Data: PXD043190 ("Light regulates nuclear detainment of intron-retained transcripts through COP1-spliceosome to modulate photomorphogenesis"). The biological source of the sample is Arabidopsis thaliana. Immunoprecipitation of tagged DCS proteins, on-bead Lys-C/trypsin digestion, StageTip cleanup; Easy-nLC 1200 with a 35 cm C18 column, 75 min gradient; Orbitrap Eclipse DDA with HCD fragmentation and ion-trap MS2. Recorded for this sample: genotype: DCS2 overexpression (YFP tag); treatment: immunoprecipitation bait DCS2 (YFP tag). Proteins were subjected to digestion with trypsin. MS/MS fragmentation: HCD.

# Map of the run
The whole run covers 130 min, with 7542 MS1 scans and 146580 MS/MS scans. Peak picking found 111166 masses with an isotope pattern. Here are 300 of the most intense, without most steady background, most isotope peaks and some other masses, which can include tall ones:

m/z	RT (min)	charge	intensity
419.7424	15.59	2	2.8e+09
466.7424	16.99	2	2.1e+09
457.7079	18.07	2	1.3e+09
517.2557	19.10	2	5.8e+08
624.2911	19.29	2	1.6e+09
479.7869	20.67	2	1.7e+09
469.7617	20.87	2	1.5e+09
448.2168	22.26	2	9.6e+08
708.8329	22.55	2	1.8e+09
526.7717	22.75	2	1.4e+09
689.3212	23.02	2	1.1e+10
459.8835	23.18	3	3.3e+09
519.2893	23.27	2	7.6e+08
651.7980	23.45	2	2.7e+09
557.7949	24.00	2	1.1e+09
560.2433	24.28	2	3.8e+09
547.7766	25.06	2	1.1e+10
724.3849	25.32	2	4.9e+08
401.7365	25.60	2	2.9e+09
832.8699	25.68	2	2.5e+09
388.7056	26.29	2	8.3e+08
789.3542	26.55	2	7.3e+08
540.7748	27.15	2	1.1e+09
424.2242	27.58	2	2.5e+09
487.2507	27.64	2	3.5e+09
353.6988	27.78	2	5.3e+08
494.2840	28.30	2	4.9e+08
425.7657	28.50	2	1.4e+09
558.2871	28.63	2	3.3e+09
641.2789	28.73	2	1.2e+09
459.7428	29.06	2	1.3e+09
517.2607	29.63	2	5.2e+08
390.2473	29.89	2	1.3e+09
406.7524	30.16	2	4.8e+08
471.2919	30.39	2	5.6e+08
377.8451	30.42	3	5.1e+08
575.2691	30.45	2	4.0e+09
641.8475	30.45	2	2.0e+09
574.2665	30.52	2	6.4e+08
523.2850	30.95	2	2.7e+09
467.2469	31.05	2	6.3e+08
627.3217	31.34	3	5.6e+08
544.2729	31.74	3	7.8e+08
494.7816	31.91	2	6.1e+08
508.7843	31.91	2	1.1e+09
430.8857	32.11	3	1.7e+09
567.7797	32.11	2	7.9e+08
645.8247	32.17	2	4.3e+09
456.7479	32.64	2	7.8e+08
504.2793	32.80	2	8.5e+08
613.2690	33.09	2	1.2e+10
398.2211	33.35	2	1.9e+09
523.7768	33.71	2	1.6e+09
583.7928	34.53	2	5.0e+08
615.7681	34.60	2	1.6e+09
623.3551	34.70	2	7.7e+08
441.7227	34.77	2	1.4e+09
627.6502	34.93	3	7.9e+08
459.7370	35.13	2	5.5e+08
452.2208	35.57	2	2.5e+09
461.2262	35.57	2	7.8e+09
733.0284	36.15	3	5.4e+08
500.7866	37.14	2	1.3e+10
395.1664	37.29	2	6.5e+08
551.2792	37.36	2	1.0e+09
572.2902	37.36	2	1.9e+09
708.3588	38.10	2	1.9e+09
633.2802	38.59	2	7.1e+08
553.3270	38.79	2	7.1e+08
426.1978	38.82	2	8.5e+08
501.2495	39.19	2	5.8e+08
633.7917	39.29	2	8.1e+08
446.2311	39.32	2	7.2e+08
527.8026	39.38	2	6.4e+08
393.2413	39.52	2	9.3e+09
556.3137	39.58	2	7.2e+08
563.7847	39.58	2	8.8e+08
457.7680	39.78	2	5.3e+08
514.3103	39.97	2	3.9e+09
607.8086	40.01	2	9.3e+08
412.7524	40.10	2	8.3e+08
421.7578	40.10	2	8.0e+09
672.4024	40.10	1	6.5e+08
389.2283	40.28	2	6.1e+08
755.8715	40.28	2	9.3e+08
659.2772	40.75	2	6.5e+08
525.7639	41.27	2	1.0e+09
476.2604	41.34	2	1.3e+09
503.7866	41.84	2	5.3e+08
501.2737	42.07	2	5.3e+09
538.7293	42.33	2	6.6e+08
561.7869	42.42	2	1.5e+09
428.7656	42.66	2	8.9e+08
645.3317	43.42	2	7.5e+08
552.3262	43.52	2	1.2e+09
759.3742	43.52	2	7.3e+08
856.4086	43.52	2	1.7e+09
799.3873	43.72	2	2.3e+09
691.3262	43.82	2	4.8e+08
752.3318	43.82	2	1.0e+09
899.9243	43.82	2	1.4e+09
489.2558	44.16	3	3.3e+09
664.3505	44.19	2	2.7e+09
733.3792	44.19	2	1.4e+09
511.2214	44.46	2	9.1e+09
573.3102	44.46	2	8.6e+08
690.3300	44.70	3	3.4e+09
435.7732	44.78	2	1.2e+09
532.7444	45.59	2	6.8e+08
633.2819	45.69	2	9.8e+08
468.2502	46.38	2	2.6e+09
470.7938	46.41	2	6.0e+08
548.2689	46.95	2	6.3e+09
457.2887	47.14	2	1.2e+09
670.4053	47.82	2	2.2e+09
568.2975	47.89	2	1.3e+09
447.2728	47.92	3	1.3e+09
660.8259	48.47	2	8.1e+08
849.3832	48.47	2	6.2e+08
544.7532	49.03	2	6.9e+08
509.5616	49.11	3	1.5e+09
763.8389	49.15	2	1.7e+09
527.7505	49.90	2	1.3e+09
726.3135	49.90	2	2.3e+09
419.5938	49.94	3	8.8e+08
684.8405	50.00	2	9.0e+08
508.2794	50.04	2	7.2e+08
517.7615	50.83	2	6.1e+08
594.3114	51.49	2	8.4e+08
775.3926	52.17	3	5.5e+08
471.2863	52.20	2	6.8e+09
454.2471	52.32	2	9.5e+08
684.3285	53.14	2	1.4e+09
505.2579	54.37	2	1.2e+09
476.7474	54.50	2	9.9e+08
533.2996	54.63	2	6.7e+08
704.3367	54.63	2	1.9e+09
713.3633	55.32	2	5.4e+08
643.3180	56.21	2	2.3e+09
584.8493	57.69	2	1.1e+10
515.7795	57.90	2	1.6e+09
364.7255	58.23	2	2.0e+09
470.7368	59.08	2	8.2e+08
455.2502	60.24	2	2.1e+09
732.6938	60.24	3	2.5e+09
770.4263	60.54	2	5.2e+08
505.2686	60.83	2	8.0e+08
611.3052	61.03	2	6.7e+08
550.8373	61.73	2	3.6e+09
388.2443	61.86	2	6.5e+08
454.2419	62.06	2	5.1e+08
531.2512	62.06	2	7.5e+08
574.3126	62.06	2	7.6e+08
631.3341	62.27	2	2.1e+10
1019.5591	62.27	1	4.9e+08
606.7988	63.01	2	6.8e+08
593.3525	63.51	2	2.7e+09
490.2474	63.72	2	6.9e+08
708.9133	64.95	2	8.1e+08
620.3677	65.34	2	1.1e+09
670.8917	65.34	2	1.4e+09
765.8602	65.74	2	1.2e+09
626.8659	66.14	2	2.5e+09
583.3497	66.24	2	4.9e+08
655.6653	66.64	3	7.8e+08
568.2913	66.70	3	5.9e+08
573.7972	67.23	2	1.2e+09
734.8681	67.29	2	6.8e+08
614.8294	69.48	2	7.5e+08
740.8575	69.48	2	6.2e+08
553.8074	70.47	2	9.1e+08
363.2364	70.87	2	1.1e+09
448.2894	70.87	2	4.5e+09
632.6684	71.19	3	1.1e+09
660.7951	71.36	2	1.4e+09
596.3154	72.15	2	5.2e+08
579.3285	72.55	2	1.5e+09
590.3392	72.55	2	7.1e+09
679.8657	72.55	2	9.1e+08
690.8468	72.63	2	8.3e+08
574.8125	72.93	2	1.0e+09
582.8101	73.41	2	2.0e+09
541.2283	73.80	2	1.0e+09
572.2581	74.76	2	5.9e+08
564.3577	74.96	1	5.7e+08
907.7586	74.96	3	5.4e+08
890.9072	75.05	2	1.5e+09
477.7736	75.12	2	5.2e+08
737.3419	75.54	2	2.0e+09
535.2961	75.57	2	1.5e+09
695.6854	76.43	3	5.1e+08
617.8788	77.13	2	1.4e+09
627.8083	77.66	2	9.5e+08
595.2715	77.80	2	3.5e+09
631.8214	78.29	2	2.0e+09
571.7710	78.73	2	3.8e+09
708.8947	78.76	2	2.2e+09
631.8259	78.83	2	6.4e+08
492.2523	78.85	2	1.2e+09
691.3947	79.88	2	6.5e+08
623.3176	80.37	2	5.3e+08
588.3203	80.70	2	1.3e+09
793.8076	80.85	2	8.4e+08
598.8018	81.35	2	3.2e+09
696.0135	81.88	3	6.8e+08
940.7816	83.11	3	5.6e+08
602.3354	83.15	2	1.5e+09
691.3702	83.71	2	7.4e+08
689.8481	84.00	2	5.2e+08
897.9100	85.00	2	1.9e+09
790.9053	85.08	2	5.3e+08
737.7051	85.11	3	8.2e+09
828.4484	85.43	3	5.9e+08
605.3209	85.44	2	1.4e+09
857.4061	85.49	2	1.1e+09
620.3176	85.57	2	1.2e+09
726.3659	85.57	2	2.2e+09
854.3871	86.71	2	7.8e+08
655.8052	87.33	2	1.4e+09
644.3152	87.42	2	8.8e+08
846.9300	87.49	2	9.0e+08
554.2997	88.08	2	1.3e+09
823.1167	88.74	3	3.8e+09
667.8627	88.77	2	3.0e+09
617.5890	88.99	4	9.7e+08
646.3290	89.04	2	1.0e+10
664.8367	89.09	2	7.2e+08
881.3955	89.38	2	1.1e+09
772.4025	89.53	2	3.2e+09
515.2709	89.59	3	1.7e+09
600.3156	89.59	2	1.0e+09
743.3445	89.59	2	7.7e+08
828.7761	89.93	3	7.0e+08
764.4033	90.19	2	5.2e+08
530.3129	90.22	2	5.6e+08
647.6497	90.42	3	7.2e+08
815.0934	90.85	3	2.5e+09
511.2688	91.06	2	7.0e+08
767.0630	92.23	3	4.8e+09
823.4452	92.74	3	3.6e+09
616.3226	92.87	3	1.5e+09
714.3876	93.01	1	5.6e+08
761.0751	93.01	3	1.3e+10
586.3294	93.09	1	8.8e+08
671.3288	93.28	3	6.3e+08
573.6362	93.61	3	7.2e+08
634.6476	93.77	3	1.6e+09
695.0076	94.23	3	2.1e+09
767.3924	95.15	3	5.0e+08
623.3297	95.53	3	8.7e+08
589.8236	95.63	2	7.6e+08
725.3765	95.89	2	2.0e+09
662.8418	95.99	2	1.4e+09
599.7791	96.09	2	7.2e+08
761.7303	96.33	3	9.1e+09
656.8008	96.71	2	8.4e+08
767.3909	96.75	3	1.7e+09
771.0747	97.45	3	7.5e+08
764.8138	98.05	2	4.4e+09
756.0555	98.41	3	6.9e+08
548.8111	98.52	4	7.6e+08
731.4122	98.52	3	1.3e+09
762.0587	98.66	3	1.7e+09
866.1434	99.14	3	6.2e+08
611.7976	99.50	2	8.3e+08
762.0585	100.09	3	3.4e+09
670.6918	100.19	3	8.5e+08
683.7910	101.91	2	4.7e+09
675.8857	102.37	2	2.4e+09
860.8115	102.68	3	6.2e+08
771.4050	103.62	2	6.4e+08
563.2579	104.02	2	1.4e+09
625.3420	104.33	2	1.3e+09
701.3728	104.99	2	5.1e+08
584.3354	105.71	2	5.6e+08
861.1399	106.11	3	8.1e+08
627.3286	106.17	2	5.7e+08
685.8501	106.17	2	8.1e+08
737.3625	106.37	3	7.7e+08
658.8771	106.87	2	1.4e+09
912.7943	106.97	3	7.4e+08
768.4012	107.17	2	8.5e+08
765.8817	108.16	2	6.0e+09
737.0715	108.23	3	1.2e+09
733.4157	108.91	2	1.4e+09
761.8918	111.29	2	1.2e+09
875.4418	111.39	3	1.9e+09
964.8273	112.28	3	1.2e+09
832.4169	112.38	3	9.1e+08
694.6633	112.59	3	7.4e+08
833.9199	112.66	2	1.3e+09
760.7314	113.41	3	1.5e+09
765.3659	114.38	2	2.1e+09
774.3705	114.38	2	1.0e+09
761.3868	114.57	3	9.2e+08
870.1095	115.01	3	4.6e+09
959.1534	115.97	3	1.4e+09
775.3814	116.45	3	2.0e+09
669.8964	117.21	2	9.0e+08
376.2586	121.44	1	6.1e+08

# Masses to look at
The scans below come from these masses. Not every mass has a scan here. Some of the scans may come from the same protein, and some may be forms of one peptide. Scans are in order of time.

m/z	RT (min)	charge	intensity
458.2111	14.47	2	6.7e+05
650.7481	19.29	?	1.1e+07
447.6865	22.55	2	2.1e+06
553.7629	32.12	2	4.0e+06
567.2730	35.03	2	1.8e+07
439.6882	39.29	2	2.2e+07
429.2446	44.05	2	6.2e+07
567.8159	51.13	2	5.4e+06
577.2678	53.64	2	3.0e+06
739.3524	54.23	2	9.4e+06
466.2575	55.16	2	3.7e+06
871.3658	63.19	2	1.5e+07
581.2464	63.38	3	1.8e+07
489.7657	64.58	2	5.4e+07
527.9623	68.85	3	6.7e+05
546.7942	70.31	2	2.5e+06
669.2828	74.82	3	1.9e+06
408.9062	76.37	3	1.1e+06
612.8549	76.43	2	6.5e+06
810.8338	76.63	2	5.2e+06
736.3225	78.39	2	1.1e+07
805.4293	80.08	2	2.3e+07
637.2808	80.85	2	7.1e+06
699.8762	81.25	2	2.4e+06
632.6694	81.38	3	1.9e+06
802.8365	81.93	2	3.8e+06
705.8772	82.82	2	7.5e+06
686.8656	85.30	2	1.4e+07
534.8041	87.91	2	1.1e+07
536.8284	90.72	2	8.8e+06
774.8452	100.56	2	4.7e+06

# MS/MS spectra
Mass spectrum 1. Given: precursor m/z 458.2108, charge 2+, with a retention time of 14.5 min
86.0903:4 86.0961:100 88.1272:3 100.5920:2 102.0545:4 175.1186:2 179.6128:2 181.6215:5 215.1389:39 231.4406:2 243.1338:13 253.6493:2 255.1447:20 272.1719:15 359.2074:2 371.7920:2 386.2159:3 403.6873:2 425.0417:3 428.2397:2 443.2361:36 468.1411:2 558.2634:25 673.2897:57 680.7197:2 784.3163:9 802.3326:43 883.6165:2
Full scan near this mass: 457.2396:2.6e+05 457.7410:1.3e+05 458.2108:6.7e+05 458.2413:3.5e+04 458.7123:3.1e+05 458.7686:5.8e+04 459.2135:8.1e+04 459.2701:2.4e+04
Putative peptide: IEDDGNPR (prob. 99%)
Peak annotations: {"imm. L/I": 86.10, "imm. E": 102.05, "y1": 175.12, "a2": 215.14, "b2": 243.13, "y2-17": 255.14, "y2": 272.17, "y3": 386.22, "y4": 443.24, "y5": 558.26, "y6": 673.29, "y7-18": 784.32, "y7": 802.33}

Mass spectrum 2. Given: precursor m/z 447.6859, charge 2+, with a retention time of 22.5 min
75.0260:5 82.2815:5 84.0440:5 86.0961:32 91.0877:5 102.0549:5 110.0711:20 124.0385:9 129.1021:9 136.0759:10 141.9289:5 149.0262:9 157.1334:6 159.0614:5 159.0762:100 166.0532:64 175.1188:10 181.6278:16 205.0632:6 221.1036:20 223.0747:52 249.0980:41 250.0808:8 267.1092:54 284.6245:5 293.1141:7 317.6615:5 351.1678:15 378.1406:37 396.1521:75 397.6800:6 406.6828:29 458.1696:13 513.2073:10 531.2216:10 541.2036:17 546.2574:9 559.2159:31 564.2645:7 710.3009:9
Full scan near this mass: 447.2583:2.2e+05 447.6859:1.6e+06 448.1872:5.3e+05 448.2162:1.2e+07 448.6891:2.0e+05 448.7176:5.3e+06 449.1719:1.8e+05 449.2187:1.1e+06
Putative peptide: EHEYIGM(+15.99) (prob. 99%)
Peak annotations: {"imm. E-18": 84.04, "imm. L/I": 86.10, "a1": 102.05, "imm. H": 110.07, "imm. Y": 136.08, "y2-64": 159.08, "y1": 166.05, "y2-18": 205.06, "y2": 223.07, "b2-18": 249.10, "b2": 267.11, "internal EY": 293.11, "b3-18": 378.14, "b3": 396.15, "a4": 531.22, "b4-18": 541.20, "b4": 559.22, "y5-64": 564.26}

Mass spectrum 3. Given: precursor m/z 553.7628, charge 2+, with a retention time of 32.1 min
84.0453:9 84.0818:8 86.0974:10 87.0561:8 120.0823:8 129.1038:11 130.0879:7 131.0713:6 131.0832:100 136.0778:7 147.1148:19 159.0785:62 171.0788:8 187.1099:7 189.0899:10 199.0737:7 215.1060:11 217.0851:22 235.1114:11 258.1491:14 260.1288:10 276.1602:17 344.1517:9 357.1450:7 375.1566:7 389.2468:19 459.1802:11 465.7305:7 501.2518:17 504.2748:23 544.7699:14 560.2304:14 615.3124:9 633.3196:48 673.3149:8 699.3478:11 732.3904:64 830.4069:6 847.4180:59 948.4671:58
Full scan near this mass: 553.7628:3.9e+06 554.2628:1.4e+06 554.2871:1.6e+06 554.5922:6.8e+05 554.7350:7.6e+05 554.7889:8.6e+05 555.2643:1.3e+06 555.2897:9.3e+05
Putative peptide: SATDVEDIEK (prob. 99%)
Peak annotations: {"imm. E-18": 84.05, "imm. K-17": 84.08, "imm. L/I": 86.10, "y1-18": 129.10, "y1-17": 130.09, "a2": 131.08, "y1": 147.11, "b2": 159.08, "internal DV-28": 187.11, "internal TD-28": 189.09, "internal TD-18": 199.07, "internal DV": 215.11, "internal TD": 217.09, "y2-18": 258.15, "b3": 260.13, "y2": 276.16, "internal DVE": 344.15, "b4-18": 357.15, "b4": 375.16, "y3": 389.25, "internal DVED": 459.18, "y8-18^2+": 465.73, "y9-18^2+": 501.25, "y4": 504.27, "precursor-18^2+": 544.77, "y5-18": 615.31, "y5": 633.32, "y6": 732.39, "y7": 847.42, "y8": 948.47}

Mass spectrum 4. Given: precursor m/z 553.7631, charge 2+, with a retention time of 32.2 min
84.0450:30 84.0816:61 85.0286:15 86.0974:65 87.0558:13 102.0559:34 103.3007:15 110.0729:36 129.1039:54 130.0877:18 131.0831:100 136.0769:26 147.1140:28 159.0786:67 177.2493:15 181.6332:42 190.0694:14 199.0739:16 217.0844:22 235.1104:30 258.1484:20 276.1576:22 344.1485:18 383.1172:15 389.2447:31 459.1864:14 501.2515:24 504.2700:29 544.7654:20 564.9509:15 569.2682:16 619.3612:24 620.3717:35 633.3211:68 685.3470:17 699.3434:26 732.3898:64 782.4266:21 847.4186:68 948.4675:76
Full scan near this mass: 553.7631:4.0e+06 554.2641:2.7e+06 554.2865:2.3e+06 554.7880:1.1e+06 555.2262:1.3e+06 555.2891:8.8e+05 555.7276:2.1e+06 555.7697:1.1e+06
Same precursor as scan 3 and at about the same time. Shared peaks include scan 3's y1, y2, y3, y4, y5, y6, y7 and y8.
Putative peptide: SATDVEDIEK (prob. 99%)
Peak annotations: {"imm. E-18": 84.05, "imm. K-17": 84.08, "imm. L/I": 86.10, "imm. E": 102.06, "y1-18": 129.10, "y1-17": 130.09, "a2": 131.08, "y1": 147.11, "b2": 159.08, "internal TD-18": 199.07, "internal TD": 217.08, "y2-18": 258.15, "y2": 276.16, "internal DVE": 344.15, "y3": 389.24, "y9-18^2+": 501.25, "y4": 504.27, "precursor-18^2+": 544.77, "y5": 633.32, "y6": 732.39, "y7": 847.42, "y8": 948.47}

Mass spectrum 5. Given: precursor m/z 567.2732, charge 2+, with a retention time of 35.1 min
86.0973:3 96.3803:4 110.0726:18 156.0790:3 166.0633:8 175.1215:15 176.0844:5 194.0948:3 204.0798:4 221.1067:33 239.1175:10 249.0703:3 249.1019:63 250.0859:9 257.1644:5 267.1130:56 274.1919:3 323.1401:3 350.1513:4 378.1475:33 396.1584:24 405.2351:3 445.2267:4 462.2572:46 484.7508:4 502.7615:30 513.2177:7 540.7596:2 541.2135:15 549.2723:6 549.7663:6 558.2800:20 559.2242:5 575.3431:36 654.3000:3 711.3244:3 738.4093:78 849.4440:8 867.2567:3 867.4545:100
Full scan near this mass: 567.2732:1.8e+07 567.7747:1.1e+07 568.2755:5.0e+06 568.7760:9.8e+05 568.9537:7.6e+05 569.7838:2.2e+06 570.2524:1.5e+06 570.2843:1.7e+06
Against scan 2, this peptide measures about 239.17 Da heavier. Shared peaks include scan 2's b2, b3 and b4. Moved by the same mass: scan 2's y1 to 405.24 (y3 here), y2 to 462.26 (y4 here).
Putative peptide: EHEYIGMVR (prob. 99%)
Peak annotations: {"imm. L/I": 86.10, "imm. H": 110.07, "y1": 175.12, "a2": 239.12, "b2-18": 249.10, "y2-17": 257.16, "b2": 267.11, "y2": 274.19, "b3-18": 378.15, "b3": 396.16, "y3": 405.24, "y4-17": 445.23, "y4": 462.26, "y8^2+": 502.76, "b4-18": 541.21, "precursor-18^2+": 558.28, "b4": 559.22, "y5": 575.34, "b5-18": 654.30, "b6-18": 711.32, "y6": 738.41, "y7-18": 849.44, "y7": 867.45}

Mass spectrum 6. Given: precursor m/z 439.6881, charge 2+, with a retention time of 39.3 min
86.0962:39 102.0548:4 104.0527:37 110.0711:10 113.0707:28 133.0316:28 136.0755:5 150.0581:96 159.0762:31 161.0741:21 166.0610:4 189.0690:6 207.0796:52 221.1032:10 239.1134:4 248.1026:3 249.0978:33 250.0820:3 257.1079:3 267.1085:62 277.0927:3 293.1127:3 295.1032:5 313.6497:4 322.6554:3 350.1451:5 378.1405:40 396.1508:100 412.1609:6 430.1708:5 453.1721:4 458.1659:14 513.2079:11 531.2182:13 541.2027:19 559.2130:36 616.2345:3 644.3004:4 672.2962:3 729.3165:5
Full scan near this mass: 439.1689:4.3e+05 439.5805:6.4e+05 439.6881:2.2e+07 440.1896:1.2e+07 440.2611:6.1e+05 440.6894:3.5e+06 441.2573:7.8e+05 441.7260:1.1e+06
Against scan 2, this peptide measures about 16.00 Da lighter. Shared peaks include scan 2's b2, b3 and b4. Moved by the same mass: that scan's y1 to 150.06, y2 to 207.08.
Putative peptide: EHEYIGM (prob. 98%)
Peak annotations: {"imm. L/I": 86.10, "a1": 102.05, "imm. M": 104.05, "imm. H": 110.07, "imm. Y": 136.08, "y1": 150.06, "y2-18": 189.07, "y2": 207.08, "a2": 239.11, "b2-18": 249.10, "b2": 267.11, "internal EY": 293.11, "b3-18": 378.14, "b3": 396.15, "internal HEY-18": 412.16, "internal HEY": 430.17, "a4": 531.22, "b4-18": 541.20, "b4": 559.21, "a5": 644.30, "b5": 672.30, "b6": 729.32}

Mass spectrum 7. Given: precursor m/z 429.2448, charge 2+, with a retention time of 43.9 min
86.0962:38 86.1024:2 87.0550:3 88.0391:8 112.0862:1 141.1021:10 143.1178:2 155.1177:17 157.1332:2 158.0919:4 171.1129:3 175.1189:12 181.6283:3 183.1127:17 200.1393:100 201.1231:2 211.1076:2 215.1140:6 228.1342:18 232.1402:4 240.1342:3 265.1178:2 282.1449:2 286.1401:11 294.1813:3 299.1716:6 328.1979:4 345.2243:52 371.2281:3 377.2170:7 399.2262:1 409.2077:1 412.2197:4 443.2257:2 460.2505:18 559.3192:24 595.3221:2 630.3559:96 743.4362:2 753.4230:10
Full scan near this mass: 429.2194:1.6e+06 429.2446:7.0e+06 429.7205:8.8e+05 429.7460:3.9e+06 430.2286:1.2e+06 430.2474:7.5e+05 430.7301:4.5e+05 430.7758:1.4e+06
Putative peptide: NIAVDIGR (prob. 99%)
Peak annotations: {"imm. L/I": 86.10, "a1": 87.06, "imm. D": 88.04, "imm. R-17": 112.09, "internal AV-28": 143.12, "y1-17": 158.09, "internal AV": 171.11, "y1": 175.12, "a2": 200.14, "b2-17": 211.11, "y2-17": 215.11, "b2": 228.13, "y2": 232.14, "b3-17": 282.14, "internal AVD": 286.14, "b3": 299.17, "y3-17": 328.20, "y3": 345.22, "internal IAVD": 399.23, "y4-17": 443.23, "y4": 460.25, "y5": 559.32, "y6": 630.36, "y7": 743.44}

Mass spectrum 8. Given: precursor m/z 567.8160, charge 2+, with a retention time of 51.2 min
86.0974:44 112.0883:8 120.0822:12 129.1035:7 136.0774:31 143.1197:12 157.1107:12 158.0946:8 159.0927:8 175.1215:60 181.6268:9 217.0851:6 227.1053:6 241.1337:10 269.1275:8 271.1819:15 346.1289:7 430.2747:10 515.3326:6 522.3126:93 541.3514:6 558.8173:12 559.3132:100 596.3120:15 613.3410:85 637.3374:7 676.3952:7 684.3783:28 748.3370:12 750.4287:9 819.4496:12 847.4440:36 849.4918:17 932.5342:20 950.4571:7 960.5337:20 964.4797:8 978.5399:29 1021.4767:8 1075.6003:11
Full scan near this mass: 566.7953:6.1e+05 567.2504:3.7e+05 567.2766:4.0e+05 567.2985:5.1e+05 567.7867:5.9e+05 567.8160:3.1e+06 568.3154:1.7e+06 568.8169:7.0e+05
Putative peptide: REVLDAYLR (prob. 99%)
Peak annotations: {"imm. L/I": 86.10, "imm. R-17": 112.09, "imm. Y": 136.08, "y1-18": 157.11, "y1-17": 158.09, "y1": 175.12, "b2-17": 269.13, "y2-17": 271.18, "y4": 522.31, "precursor-18^2+": 558.82, "precursor-17^2+": 559.31, "b5-17": 596.31, "b5": 613.34, "y5": 637.34, "b6": 684.38, "y6": 750.43, "a7": 819.45, "b7": 847.44, "y7": 849.49, "a8": 932.53, "b8": 960.53, "y8": 978.54}

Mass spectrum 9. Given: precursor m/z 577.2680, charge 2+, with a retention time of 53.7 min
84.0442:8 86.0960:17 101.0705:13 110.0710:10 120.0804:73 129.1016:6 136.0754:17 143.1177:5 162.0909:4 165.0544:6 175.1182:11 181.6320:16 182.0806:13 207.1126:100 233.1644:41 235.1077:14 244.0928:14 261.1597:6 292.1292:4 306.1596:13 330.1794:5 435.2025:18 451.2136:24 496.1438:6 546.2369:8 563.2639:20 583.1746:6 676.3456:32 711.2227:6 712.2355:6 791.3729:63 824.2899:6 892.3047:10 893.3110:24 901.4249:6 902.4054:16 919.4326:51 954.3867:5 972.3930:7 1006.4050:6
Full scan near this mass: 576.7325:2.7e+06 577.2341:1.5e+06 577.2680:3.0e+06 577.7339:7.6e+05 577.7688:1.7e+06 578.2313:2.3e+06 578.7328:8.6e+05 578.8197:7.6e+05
Putative peptide: SFQDLQEMR (prob. 99%)
Peak annotations: {"imm. E-18": 84.04, "imm. L/I": 86.10, "imm. Q": 101.07, "imm. F": 120.08, "y1": 175.12, "a2": 207.11, "b2": 235.11, "internal QD": 244.09, "y2": 306.16, "y3": 435.20, "y7-18^2+": 451.21, "y4-17": 546.24, "y4": 563.26, "y5": 676.35, "y6": 791.37, "y7-18": 901.42, "y7-17": 902.41, "y7": 919.43}

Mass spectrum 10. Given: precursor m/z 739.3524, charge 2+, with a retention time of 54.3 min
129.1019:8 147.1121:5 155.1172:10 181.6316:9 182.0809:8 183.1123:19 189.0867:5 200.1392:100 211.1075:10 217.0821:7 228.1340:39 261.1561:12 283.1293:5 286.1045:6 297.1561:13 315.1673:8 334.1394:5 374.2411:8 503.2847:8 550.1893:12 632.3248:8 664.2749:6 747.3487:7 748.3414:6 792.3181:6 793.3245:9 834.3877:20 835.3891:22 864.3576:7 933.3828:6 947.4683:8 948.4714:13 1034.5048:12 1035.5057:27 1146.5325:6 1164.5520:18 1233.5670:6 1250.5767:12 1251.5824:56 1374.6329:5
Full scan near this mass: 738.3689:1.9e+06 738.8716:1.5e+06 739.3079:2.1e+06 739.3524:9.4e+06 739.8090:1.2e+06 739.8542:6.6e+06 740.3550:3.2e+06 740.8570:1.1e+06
Putative peptide: NLSESLSDEELNK (prob. 99%)
Peak annotations: {"y1-18": 129.10, "y1": 147.11, "internal SE-28": 189.09, "a2": 200.14, "b2-17": 211.11, "internal SE": 217.08, "b2": 228.13, "y2": 261.16, "b3-18": 297.16, "b3": 315.17, "y3": 374.24, "y4": 503.28, "y5": 632.32, "y6": 747.35, "y7": 834.39, "y8": 947.47, "y9": 1034.50, "y10-17": 1146.53, "y11-17": 1233.57, "y11": 1250.58}

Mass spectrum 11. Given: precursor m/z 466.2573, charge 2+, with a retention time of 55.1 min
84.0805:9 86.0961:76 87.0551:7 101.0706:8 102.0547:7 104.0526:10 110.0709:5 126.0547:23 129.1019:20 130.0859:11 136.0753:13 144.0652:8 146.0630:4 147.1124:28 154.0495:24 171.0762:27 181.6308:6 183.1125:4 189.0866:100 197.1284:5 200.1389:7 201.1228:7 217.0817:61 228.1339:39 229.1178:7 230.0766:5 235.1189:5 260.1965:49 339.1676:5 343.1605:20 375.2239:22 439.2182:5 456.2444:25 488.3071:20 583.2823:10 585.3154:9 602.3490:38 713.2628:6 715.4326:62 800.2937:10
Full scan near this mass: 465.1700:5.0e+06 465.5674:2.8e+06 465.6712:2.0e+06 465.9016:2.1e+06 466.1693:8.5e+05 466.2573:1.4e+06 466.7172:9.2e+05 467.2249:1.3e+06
Putative peptide: SELNLDLK (prob. 99%)
Peak annotations: {"imm. K-17": 84.08, "imm. L/I": 86.10, "imm. N": 87.06, "imm. E": 102.05, "y1-18": 129.10, "y1-17": 130.09, "y1": 147.11, "a2": 189.09, "internal LN-28": 200.14, "internal LD-28": 201.12, "b2": 217.08, "internal LN": 228.13, "internal LD": 229.12, "y2": 260.20, "internal NLD": 343.16, "y3": 375.22, "internal LNLD": 456.24, "y4": 488.31, "y5": 602.35, "y6": 715.43}

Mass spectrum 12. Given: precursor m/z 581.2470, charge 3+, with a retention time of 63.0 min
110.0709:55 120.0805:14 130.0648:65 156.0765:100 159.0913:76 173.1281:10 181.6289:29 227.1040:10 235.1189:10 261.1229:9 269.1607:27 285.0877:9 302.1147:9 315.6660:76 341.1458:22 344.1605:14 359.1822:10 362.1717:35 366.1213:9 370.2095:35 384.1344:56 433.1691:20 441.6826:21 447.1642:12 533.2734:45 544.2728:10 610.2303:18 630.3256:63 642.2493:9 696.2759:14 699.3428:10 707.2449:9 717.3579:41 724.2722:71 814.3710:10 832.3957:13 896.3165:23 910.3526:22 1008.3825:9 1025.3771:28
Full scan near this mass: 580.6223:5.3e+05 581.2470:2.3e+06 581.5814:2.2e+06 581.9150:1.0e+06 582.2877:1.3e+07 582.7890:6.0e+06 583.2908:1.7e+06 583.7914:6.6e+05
Putative peptide: MDHPENWDSPYTLH (prob. 99%)
Peak annotations: {"imm. H": 110.07, "y1": 156.08, "imm. W": 159.09, "internal PE": 227.10, "internal HP": 235.12, "internal PY": 261.12, "y2": 269.16, "internal WD": 302.11, "y5^2+": 315.67, "internal PEN": 341.15, "internal PYT-18": 344.16, "y6^2+": 359.18, "internal PYT": 362.17, "b3-18": 366.12, "y3": 370.21, "b3": 384.13, "b7-17^2+": 447.16, "y4": 533.27, "b5": 610.23, "y5": 630.33, "internal PENWD": 642.25, "a6": 696.28, "y6-18": 699.34, "b6-17": 707.24, "y6": 717.36, "b6": 724.27, "y7-18": 814.37, "b7": 910.35, "b8": 1025.38}

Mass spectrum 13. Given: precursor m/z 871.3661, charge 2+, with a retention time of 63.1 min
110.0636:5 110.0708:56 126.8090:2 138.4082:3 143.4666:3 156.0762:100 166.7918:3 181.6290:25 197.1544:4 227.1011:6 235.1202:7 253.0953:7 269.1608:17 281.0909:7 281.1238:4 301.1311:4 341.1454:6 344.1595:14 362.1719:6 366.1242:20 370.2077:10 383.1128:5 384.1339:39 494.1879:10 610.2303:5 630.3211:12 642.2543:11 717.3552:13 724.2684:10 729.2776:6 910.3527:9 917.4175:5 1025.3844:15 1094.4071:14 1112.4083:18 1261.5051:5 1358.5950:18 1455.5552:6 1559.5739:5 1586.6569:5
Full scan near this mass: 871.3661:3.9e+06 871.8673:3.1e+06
Same neutral mass as scan 12, in a different charge state and at about the same time. The peaks in common include scan 12's b6, b7, b8, y1, y2, y3, y5 and y6.
Putative peptide: MDHPENWDSPYTLH (prob. 99%)
Peak annotations: {"imm. H": 110.07, "y1": 156.08, "internal PE": 227.10, "internal HP": 235.12, "y2": 269.16, "internal NW": 301.13, "internal PEN": 341.15, "internal PYT-18": 344.16, "internal PYT": 362.17, "b3-18": 366.12, "y3": 370.21, "b3": 384.13, "b5": 610.23, "y5": 630.32, "internal PENWD": 642.25, "y6": 717.36, "b6": 724.27, "internal PENWDS": 729.28, "b7": 910.35, "b8": 1025.38, "b9-18": 1094.41, "b9": 1112.41, "y11": 1358.60, "b12-18": 1455.56, "b13": 1586.66}

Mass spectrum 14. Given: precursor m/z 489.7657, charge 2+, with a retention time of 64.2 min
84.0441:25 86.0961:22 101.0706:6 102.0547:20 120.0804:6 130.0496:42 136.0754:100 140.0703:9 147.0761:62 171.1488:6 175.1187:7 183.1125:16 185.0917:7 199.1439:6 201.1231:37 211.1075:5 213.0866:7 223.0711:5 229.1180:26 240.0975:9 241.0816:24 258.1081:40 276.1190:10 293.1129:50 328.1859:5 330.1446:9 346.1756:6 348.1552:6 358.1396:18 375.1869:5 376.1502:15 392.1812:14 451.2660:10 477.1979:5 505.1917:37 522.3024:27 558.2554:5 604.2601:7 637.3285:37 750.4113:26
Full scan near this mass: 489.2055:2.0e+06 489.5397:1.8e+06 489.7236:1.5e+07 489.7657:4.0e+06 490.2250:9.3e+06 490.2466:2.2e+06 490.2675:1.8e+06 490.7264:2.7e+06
Compared with scan 8, this peptide measures about 156.10 Da lighter. Shared peaks include scan 8's y1, y4, y5 and y6.
Putative peptide: EVLDAYLR (prob. 99%)
Peak annotations: {"imm. E-18": 84.04, "imm. L/I": 86.10, "a1": 102.05, "imm. Y": 136.08, "y1": 175.12, "a2": 201.12, "b2-18": 211.11, "b2": 229.12, "internal VLD": 328.19, "y3": 451.27, "y4": 522.30, "y5": 637.33, "y6": 750.41}

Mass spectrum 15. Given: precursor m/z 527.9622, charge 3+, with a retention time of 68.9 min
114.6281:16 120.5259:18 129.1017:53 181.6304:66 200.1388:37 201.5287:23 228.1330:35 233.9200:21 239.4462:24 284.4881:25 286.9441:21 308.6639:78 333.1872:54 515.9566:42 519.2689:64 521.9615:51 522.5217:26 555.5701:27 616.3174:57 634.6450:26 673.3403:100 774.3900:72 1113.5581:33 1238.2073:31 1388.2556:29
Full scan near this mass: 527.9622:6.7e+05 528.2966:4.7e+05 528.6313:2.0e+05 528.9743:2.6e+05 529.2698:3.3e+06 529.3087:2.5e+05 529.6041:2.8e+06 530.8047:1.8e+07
Putative peptide: QVIKPELTGPWGTR (prob. 99%)
Peak annotations: {"a2": 200.14, "b2": 228.13, "y5^2+": 308.66, "y3": 333.19, "y4": 519.27, "precursor-18^3+": 521.96, "y5": 616.32, "y6": 673.34, "y7": 774.39, "y10": 1113.56}

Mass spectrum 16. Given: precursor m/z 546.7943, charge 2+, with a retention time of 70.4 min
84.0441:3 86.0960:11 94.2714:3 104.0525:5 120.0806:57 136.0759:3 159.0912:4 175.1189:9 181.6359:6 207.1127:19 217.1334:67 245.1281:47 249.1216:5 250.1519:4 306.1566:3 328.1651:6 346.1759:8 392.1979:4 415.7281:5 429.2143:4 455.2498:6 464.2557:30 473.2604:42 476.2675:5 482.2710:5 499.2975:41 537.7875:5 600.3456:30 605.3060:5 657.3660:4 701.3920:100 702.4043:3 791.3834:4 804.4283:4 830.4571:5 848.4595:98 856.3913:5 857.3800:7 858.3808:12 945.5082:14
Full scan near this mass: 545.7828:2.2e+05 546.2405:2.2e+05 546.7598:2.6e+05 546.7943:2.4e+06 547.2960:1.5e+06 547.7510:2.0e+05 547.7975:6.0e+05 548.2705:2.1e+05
Putative peptide: FPFTTPQVR (prob. 99%)
Peak annotations: {"imm. Q-17": 84.04, "imm. F": 120.08, "y1": 175.12, "a2": 217.13, "b2": 245.13, "internal FT": 249.12, "y4^2+": 250.15, "internal PFT-18": 328.17, "internal PFT": 346.18, "b3": 392.20, "y7-18^2+": 415.73, "y8-18^2+": 464.26, "y8^2+": 473.26, "y4-17": 482.27, "y4": 499.30, "precursor-18^2+": 537.79, "y5": 600.35, "y6": 701.39, "y7-18": 830.46, "y7": 848.46, "y8": 945.51}

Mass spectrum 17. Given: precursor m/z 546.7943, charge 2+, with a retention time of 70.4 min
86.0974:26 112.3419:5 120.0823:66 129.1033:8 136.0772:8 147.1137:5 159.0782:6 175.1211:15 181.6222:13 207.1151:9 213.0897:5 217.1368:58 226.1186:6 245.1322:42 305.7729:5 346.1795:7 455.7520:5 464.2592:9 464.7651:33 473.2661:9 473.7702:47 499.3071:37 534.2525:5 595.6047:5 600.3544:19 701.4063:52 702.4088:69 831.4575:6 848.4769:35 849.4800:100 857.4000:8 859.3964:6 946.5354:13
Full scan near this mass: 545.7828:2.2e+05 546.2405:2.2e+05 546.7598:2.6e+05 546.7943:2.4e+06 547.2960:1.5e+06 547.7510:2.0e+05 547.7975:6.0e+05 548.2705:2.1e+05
Same precursor as scan 16 and at about the same time. Shared peaks include that scan's b2, y1, y4, y5, y6, y7 and y8^2+.
Putative peptide: FPFTTPQVR (prob. 99%)
Peak annotations: {"imm. F": 120.08, "y1": 175.12, "a2": 217.14, "b2": 245.13, "internal PFT": 346.18, "y8-18^2+": 464.26, "y8^2+": 473.27, "y4": 499.31, "y5": 600.35, "y6": 701.41, "y7-17": 831.46, "y7": 848.48}

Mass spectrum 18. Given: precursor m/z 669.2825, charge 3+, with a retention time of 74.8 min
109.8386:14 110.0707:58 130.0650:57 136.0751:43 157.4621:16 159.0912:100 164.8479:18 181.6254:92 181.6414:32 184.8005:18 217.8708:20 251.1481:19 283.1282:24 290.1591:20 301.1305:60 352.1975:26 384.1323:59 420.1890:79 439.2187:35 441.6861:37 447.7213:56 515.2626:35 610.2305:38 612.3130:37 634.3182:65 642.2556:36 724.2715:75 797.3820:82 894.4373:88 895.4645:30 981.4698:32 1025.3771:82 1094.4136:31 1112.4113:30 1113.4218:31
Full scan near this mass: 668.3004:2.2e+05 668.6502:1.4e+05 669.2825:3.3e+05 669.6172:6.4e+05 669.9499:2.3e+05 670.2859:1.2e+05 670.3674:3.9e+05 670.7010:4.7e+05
Against scan 12, the neutral mass is about 264.11 Da heavier. Shared peaks include that scan's b3, b5, b6 and b8. Moved by the same mass, divided by the ion's charge: scan 12's y1 to 420.19 (y3 here), y3 to 634.32 (y5 here), y4 to 797.38 (y6 here), y5 to 894.44 (y7 here), y5^2+ to 447.72 (y7^2+ here).
Putative peptide: MDHPENWDSPYTLHYT (prob. 99%)
Peak annotations: {"imm. H": 110.07, "imm. Y": 136.08, "imm. W": 159.09, "internal LH": 251.15, "y2": 283.13, "internal NW": 301.13, "internal TLH": 352.20, "b3": 384.13, "y3": 420.19, "y7^2+": 447.72, "y4-18": 515.26, "b5": 610.23, "internal PYTLH": 612.31, "y5": 634.32, "internal PENWD": 642.26, "b6": 724.27, "y6": 797.38, "y7": 894.44, "y8": 981.47, "b8": 1025.38, "b9": 1112.41, "b9 isotope": 1113.42}

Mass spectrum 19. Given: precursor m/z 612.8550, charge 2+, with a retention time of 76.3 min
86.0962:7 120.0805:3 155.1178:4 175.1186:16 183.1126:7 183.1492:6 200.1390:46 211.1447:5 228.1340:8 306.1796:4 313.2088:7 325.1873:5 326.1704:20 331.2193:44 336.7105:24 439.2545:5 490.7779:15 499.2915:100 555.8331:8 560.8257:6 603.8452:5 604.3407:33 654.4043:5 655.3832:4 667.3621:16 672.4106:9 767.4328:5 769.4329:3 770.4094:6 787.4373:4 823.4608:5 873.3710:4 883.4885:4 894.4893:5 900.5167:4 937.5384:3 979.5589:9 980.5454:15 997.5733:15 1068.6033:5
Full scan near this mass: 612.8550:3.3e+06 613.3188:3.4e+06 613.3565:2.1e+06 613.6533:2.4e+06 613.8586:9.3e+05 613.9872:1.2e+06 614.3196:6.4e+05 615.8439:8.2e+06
Putative peptide: NLPLDIIDRR (prob. 99%)
Peak annotations: {"imm. L/I": 86.10, "y1": 175.12, "internal LP-28": 183.15, "a2": 200.14, "internal LP": 211.14, "b2": 228.13, "y2-18": 313.21, "b3": 325.19, "internal PLD": 326.17, "y2": 331.22, "y5^2+": 336.71, "internal LPLD": 439.25, "y8-17^2+": 490.78, "y8^2+": 499.29, "y9^2+": 555.83, "precursor-18^2+": 603.85, "precursor-17^2+": 604.34, "y5-18": 654.40, "y5-17": 655.38, "internal PLDIID": 667.36, "y5": 672.41, "y6-18": 769.43, "y6-17": 770.41, "y6": 787.44, "y7-17": 883.49, "b8": 894.49, "y7": 900.52, "y8-18": 979.56, "y8-17": 980.55, "y8": 997.57}

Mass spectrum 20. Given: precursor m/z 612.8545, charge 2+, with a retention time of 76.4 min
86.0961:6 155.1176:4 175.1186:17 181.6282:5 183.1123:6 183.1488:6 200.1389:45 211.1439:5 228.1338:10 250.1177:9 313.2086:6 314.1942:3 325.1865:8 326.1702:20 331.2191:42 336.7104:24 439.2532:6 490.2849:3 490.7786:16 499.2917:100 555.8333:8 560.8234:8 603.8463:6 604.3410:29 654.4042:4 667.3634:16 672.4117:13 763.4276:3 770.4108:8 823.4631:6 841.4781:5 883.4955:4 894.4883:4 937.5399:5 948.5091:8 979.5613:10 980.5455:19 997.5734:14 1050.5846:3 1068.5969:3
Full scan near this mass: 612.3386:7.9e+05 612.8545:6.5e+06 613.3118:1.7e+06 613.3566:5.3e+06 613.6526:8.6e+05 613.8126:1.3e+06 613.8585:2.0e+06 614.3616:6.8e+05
Same precursor as scan 19 and at about the same time. Shared peaks include scan 19's b8, y1, y2, y5, y5^2+, y8, y8^2+ and y9^2+.
Putative peptide: NLPLDIIDRR (prob. 99%)
Peak annotations: {"imm. L/I": 86.10, "y1": 175.12, "internal LP-28": 183.15, "a2": 200.14, "internal LP": 211.14, "b2": 228.13, "y2-18": 313.21, "y2-17": 314.19, "b3": 325.19, "internal PLD": 326.17, "y2": 331.22, "y5^2+": 336.71, "internal LPLD": 439.25, "y8-18^2+": 490.28, "y8-17^2+": 490.78, "y8^2+": 499.29, "y9^2+": 555.83, "precursor-18^2+": 603.85, "precursor-17^2+": 604.34, "y5-18": 654.40, "internal PLDIID": 667.36, "y5": 672.41, "y6-17": 770.41, "y7-17": 883.50, "b8": 894.49, "y8-18": 979.56, "y8-17": 980.55, "y8": 997.57, "b9": 1050.58}

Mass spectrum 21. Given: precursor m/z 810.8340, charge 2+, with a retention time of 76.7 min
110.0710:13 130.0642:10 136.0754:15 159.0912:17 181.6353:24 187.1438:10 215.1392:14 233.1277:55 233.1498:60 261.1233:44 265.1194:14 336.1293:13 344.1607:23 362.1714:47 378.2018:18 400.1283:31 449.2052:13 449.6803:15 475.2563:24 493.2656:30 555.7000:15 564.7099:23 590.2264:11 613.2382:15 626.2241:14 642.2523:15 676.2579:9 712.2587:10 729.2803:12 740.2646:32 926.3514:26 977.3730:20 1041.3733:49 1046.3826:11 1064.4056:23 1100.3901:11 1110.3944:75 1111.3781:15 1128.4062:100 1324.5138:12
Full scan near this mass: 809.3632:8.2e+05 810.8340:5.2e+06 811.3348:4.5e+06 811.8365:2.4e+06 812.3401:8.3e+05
Putative peptide: M(+15.99)DHPENWDSPYTL (prob. 99%)
Peak annotations: {"imm. H": 110.07, "imm. Y": 136.08, "imm. W": 159.09, "y2-18": 215.14, "internal PY-28": 233.13, "y2": 233.15, "internal PY": 261.12, "internal YT": 265.12, "b3-64": 336.13, "internal PYT-18": 344.16, "internal PYT": 362.17, "y3-18": 378.20, "b3": 400.13, "internal SPYT": 449.21, "y4-18": 475.26, "y4": 493.27, "b9-18^2+": 555.70, "b9^2+": 564.71, "b10^2+": 613.24, "b5": 626.22, "internal PENWD": 642.25, "internal PENWDS": 729.28, "b6": 740.26, "b7": 926.35, "b8-64": 977.37, "b8": 1041.37, "b9-64": 1064.41, "b9-18": 1110.39, "b9-17": 1111.38, "b9": 1128.41}

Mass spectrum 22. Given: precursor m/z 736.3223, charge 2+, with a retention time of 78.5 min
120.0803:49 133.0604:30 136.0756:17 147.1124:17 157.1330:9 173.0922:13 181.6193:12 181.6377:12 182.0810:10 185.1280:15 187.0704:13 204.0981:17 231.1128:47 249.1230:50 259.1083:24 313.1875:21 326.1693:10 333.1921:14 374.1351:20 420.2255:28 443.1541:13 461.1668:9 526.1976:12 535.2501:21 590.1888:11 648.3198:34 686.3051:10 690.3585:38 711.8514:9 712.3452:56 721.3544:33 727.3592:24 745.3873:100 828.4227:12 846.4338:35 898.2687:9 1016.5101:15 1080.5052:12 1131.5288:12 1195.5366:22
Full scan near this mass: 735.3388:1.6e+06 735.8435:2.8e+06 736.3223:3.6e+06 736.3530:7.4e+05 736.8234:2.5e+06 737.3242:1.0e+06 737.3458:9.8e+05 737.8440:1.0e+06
Putative peptide: EFDSM(+15.99)TPLDSWK (prob. 99%)
Peak annotations: {"imm. F": 120.08, "y1": 147.11, "a2": 249.12, "b2-18": 259.11, "internal PLD": 326.17, "y2": 333.19, "b3-18": 374.14, "y3": 420.23, "b4-18": 461.17, "y4": 535.25, "y6": 745.39, "y7-18": 828.42, "y7": 846.43, "y9-64": 1016.51, "y9": 1080.51, "y10-64": 1131.53, "y10": 1195.54}

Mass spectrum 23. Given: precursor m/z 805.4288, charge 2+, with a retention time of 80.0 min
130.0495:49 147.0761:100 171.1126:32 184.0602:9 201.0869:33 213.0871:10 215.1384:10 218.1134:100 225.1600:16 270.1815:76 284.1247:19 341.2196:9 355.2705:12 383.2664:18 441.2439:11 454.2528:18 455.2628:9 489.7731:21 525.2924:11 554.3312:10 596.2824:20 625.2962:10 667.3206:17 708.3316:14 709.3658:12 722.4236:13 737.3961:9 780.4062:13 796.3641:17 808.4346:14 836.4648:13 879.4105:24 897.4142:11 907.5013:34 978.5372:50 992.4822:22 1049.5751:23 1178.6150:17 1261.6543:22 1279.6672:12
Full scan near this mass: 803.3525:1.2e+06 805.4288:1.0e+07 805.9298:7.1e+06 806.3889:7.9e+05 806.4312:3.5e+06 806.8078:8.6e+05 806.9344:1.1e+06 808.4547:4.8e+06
Putative peptide: VAVIGGGPAGGAAAETLAQ (prob. 99%)
Peak annotations: {"y1-17": 130.05, "y1": 147.08, "b2": 171.11, "y2-17": 201.09, "internal TL": 215.14, "y2": 218.11, "b3": 270.18, "internal AVIG": 341.22, "a4": 355.27, "b4": 383.27, "b7": 554.33, "b9": 722.42, "b11": 836.46, "b12": 907.50, "b13": 978.54, "b14": 1049.58, "b15": 1178.62, "b16-18": 1261.65, "b16": 1279.67}

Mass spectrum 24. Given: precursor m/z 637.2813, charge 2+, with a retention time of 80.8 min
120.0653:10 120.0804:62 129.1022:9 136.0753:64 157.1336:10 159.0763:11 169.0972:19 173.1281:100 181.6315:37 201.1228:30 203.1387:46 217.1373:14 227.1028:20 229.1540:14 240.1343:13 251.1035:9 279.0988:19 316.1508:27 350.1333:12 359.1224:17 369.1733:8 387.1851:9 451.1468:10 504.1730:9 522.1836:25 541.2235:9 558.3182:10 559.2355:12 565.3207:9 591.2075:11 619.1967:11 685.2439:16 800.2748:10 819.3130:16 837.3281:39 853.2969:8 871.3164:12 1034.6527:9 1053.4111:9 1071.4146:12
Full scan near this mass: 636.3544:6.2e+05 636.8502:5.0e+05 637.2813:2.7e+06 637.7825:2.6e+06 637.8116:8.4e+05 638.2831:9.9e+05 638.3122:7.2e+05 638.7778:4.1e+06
Putative peptide: SIDAGDYDYAIA (prob. 99%)
Peak annotations: {"imm. Y": 136.08, "a2": 173.13, "b2": 201.12, "y2": 203.14, "internal DY-28": 251.10, "internal DY": 279.10, "b3": 316.15, "internal DYA": 350.13, "b4-18": 369.17, "b4": 387.19, "internal GDYD": 451.15, "b6-18": 541.22, "b6": 559.24, "b8-18": 819.31, "b8": 837.33, "b10-18": 1053.41, "b10": 1071.41}

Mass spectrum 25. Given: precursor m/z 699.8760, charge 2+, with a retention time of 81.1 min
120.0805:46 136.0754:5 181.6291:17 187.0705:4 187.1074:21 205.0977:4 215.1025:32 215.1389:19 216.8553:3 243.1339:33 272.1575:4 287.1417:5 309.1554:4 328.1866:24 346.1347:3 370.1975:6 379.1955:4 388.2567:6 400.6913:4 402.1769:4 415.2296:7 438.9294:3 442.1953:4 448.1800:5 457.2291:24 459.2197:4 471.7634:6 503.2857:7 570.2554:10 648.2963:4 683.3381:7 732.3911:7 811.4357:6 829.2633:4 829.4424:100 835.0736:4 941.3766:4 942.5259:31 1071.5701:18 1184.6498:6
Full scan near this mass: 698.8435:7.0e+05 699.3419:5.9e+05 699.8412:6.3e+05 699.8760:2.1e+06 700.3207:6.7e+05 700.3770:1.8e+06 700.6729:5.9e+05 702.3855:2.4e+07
Putative peptide: DVIELPTQDQLK (prob. 99%)
Peak annotations: {"a2": 187.11, "b2": 215.10, "internal IE-28": 215.14, "internal IE": 243.13, "b3": 328.19, "y3": 388.26, "y7^2+": 415.23, "internal PTQD": 442.20, "b4": 457.23, "y8^2+": 471.76, "y4": 503.29, "internal PTQDQ": 570.26, "internal PTQDQL": 683.34, "y6": 732.39, "y7-18": 811.44, "y7": 829.44, "y8": 942.53, "y9": 1071.57, "y10": 1184.65}

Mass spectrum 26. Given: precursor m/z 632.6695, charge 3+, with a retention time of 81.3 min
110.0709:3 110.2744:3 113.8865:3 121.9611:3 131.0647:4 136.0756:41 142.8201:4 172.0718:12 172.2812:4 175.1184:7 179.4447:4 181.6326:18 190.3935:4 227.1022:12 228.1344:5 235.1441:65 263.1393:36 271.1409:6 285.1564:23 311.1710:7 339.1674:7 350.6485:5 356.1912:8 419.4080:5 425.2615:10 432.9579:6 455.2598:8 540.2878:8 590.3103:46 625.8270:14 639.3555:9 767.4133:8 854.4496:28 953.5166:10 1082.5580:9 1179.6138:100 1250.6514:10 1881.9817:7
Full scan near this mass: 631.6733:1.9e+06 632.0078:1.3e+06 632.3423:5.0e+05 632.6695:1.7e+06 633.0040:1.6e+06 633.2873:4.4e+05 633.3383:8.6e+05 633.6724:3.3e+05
Putative peptide: VYVGNLAPEVSQVDLHR (prob. 99%)
Peak annotations: {"imm. H": 110.07, "imm. Y": 136.08, "internal GN": 172.07, "y1": 175.12, "internal PE": 227.10, "internal NL": 228.13, "a2": 235.14, "b2": 263.14, "internal VGN": 271.14, "internal GNL": 285.16, "internal GNLA": 356.19, "y3": 425.26, "y4": 540.29, "y10^2+": 590.31, "y11^2+": 625.83, "y5": 639.36, "y6": 767.41, "y7": 854.45, "y8": 953.52, "y9": 1082.56, "y10": 1179.61, "y11": 1250.65}

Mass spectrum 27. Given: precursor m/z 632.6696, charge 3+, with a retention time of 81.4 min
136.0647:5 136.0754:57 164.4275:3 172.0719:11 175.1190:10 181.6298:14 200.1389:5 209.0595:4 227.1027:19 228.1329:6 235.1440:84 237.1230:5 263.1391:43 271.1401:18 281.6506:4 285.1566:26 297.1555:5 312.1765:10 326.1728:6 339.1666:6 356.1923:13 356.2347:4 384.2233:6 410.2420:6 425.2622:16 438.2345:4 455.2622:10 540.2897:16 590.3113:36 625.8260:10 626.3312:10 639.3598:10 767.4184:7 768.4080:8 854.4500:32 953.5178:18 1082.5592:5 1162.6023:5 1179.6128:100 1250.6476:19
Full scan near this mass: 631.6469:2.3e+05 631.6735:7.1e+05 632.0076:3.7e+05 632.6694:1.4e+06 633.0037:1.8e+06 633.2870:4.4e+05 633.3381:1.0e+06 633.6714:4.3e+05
Same precursor as scan 26 and at about the same time. The peaks in common include scan 26's y6, y7, y8, y9, y10, y10^2+, y11 and y11^2+.
Putative peptide: VYVGNLAPEVSQVDLHR (prob. 99%)
Peak annotations: {"imm. Y": 136.08, "internal GN": 172.07, "y1": 175.12, "internal NL-28": 200.14, "internal PE": 227.10, "internal NL": 228.13, "a2": 235.14, "b2": 263.14, "internal VGN": 271.14, "internal GNL": 285.16, "y2": 312.18, "internal PEV": 326.17, "internal GNLA": 356.19, "internal VGNL": 384.22, "y3": 425.26, "y4": 540.29, "y10^2+": 590.31, "y11^2+": 625.83, "y11^2+ isotope": 626.33, "y5": 639.36, "y6": 767.42, "y7": 854.45, "y8": 953.52, "y9": 1082.56, "y10": 1179.61, "y11": 1250.65}

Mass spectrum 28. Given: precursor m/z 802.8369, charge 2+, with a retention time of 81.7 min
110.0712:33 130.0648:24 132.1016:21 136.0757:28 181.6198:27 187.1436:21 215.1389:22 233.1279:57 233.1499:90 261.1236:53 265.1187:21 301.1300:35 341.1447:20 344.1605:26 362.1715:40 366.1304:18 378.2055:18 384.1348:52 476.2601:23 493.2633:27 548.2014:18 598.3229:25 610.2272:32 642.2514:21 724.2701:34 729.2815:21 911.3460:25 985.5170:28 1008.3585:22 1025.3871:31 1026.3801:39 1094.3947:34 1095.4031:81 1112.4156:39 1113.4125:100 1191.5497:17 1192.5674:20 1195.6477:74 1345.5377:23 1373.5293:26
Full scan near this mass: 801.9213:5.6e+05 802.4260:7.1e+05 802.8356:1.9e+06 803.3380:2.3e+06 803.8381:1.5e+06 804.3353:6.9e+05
Relative to scan 21, the neutral mass is about 15.99 Da lighter. Shared peaks include that scan's y2 and y4. Moved by the same mass: scan 21's b3 to 384.13, b5 to 610.23, b6 to 724.27, b8 to 1025.39, b9 to 1112.42.
Putative peptide: MDHPENWDSPYTL (prob. 99%)
Peak annotations: {"imm. H": 110.07, "y1": 132.10, "imm. Y": 136.08, "y2-18": 215.14, "internal PY-28": 233.13, "y2": 233.15, "internal PY": 261.12, "internal YT": 265.12, "internal NW": 301.13, "internal PEN": 341.14, "internal PYT-18": 344.16, "internal PYT": 362.17, "y3-18": 378.21, "b3": 384.13, "y4": 493.26, "b9-17^2+": 548.20, "b5": 610.23, "internal PENWD": 642.25, "b6": 724.27, "internal PENWDS": 729.28, "b8-17": 1008.36, "b8": 1025.39, "b9-18": 1094.39, "b9-17": 1095.40, "b9": 1112.42}

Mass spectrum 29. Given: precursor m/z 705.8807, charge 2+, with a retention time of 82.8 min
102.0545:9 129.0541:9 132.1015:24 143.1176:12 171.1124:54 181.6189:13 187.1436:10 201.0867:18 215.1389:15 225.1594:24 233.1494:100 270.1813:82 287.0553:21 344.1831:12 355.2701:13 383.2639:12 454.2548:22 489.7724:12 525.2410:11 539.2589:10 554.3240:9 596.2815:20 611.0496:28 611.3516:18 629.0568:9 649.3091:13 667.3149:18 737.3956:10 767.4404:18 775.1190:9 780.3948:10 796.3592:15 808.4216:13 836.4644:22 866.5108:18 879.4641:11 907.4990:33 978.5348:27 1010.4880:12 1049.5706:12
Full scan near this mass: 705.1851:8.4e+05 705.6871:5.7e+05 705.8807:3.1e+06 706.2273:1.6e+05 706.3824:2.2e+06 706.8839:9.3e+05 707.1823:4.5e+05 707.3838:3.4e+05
Against scan 23, the neutral mass is about 199.10 Da lighter. The peaks in common include scan 23's b2, b3, b4, b7, b11, b12, b13 and b14.
Putative peptide: VAVIGGGPAGGAAAETL (prob. 99%)
Peak annotations: {"imm. E": 102.05, "y1": 132.10, "a2": 143.12, "b2": 171.11, "internal AE": 201.09, "y2-18": 215.14, "y2": 233.15, "b3": 270.18, "y3-18": 344.18, "a4": 355.27, "b4": 383.26, "b7": 554.32, "b11": 836.46, "b12": 907.50, "b13": 978.53, "y13-18": 1010.49, "b14": 1049.57}

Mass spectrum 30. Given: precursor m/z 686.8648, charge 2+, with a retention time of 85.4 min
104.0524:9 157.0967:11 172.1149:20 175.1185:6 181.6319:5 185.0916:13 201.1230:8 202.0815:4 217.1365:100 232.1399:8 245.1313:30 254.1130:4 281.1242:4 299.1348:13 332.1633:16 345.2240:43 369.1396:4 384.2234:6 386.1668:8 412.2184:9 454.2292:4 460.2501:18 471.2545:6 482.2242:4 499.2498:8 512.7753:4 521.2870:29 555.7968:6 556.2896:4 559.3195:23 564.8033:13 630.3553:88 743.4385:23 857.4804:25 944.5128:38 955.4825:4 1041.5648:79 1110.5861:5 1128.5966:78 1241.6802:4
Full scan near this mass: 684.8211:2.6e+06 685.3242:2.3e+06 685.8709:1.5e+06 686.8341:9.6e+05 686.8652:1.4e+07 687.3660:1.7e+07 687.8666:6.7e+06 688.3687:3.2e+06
Against scan 7, the neutral mass is about 515.24 Da heavier. The peaks in common include that scan's y1, y2, y3, y4, y5, y6 and y7.
Putative peptide: MISPSNIAVDIGR (prob. 99%)
Peak annotations: {"imm. M": 104.05, "internal SP-28": 157.10, "y1": 175.12, "internal SP": 185.09, "internal IS": 201.12, "internal SN": 202.08, "a2": 217.14, "y2": 232.14, "b2": 245.13, "internal PSN-18": 281.12, "internal PSN": 299.13, "b3": 332.16, "y3": 345.22, "internal SPSN": 386.17, "internal PSNI": 412.22, "y4": 460.25, "y10-17^2+": 512.78, "y10^2+": 521.29, "y11-18^2+": 555.80, "y11-17^2+": 556.29, "y5": 559.32, "y11^2+": 564.80, "y6": 630.36, "y7": 743.44, "y8": 857.48, "y9": 944.51, "y10": 1041.56, "y11-18": 1110.59, "y11": 1128.60, "y12": 1241.68}

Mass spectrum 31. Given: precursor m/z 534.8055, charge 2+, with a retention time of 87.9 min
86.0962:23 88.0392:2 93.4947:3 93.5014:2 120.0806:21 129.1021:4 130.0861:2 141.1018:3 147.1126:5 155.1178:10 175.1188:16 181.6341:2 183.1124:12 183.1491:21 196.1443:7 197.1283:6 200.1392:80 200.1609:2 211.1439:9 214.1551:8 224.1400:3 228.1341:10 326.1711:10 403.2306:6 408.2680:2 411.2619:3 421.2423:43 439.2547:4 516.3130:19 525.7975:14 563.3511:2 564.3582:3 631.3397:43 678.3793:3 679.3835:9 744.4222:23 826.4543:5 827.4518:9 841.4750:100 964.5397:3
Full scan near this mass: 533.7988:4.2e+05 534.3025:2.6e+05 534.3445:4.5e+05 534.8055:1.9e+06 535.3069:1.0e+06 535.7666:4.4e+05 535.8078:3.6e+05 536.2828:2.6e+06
Against scan 20, the neutral mass is about 156.10 Da lighter. Recurring here: scan 20's b2 and y1. Moved by the same mass, divided by the ion's charge: that scan's y5 to 516.31 (y4 here), y8 to 841.48 (y7 here), y8^2+ to 421.24 (y7^2+ here).
Putative peptide: NLPLDIIDR (prob. 99%)
Peak annotations: {"imm. L/I": 86.10, "imm. D": 88.04, "y1": 175.12, "internal LP-28": 183.15, "a2": 200.14, "internal LP": 211.14, "b2": 228.13, "internal PLD": 326.17, "y3": 403.23, "y7^2+": 421.24, "internal LPLD": 439.25, "y4": 516.31, "precursor-18^2+": 525.80, "y5": 631.34, "y6": 744.42, "y7": 841.48}

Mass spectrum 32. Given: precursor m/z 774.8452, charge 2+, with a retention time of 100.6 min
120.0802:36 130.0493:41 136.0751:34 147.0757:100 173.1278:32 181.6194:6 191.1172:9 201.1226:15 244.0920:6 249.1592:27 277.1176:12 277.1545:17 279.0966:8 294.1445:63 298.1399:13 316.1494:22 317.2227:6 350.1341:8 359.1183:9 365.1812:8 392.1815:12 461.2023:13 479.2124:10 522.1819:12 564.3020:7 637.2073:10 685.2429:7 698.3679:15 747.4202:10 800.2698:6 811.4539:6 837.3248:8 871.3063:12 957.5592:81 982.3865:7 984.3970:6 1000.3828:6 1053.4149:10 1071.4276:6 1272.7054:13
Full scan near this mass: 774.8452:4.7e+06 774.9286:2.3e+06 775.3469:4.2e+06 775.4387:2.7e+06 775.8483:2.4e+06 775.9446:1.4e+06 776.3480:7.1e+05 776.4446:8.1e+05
Relative to scan 24, the neutral mass is about 275.13 Da heavier. Shared peaks include scan 24's b2, b3, b8 and b10.
Putative peptide: SIDAGDYDYAIAFQ (prob. 99%)
Peak annotations: {"imm. F": 120.08, "y1-17": 130.05, "imm. Y": 136.08, "y1": 147.08, "a2": 173.13, "b2": 201.12, "internal DAG": 244.09, "y2-17": 277.12, "internal DY": 279.10, "y2": 294.14, "b3-18": 298.14, "b3": 316.15, "internal DYA": 350.13, "internal DAGD": 359.12, "y3": 365.18, "b8": 837.32, "b9": 1000.38, "b10-18": 1053.41, "b10": 1071.43}

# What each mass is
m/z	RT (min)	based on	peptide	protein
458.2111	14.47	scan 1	IEDDGNPR	HHL1
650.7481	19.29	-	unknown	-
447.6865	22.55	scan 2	EHEYIGM(+15.99)	CHLP
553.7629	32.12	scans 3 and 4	SATDVEDIEK	ERDJ2A
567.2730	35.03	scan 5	EHEYIGMVR	CHLP
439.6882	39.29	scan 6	EHEYIGM	CHLP
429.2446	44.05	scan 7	NIAVDIGR	CHLP
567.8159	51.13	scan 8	REVLDAYLR	CHLP
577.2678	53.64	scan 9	SFQDLQEMR	ERDJ2A
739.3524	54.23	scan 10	NLSESLSDEELNK	PAB8
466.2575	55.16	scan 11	SELNLDLK	ERDJ2A
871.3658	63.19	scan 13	MDHPENWDSPYTLH	CHLP
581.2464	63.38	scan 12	MDHPENWDSPYTLH	CHLP
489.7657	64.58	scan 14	EVLDAYLR	CHLP
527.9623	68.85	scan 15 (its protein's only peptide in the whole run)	QVIKPELTGPWGTR	Uncharacterized protein (A0A178WGN3) (rests on one peptide)
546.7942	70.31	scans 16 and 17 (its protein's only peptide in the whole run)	FPFTTPQVR	PDF1 (rests on one peptide)
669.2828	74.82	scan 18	MDHPENWDSPYTLHYT	CHLP
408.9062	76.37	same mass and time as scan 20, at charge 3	NLPLDIIDRR	CHLP
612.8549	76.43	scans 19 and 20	NLPLDIIDRR	CHLP
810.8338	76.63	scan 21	M(+15.99)DHPENWDSPYTL	CHLP
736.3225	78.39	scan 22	EFDSM(+15.99)TPLDSWK	ASNAP2
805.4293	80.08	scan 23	VAVIGGGPAGGAAAETLAQ	CHLP
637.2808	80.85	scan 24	SIDAGDYDYAIA	CHLP
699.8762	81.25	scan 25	DVIELPTQDQLK	HHL1
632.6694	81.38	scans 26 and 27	VYVGNLAPEVSQVDLHR	UBP1B
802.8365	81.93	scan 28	MDHPENWDSPYTL	CHLP
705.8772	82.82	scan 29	VAVIGGGPAGGAAAETL	CHLP
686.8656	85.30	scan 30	MISPSNIAVDIGR	CHLP
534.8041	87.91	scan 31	NLPLDIIDR	CHLP
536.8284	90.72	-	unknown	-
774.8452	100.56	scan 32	SIDAGDYDYAIAFQ	CHLP

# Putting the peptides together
- Scans 1 and 25: 2 peptides of Protein HHL1, chloroplastic (HHL1, Q8LDL0). These scans cover residues 75-82 and 179-190 of its 231 residues.
- Scans 2, 5, 6, 7, 8, 12, 13, 14, 18, 19, 20, 21, 23, 24, 28, 29, 30, 31 and 32: 15 peptides of Geranylgeranyl diphosphate reductase, chloroplastic (CHLP, Q9CA67). These scans cover residues 58-76, 107-116, 122-134, 138-155, 173-188 and 221-234 of its 467 residues.
- Scans 3, 4, 9 and 11: 3 peptides of DnaJ protein ERDJ2A (ERDJ2A, Q0WT48). These scans cover residues 277-284, 412-420 and 435-444 of its 687 residues.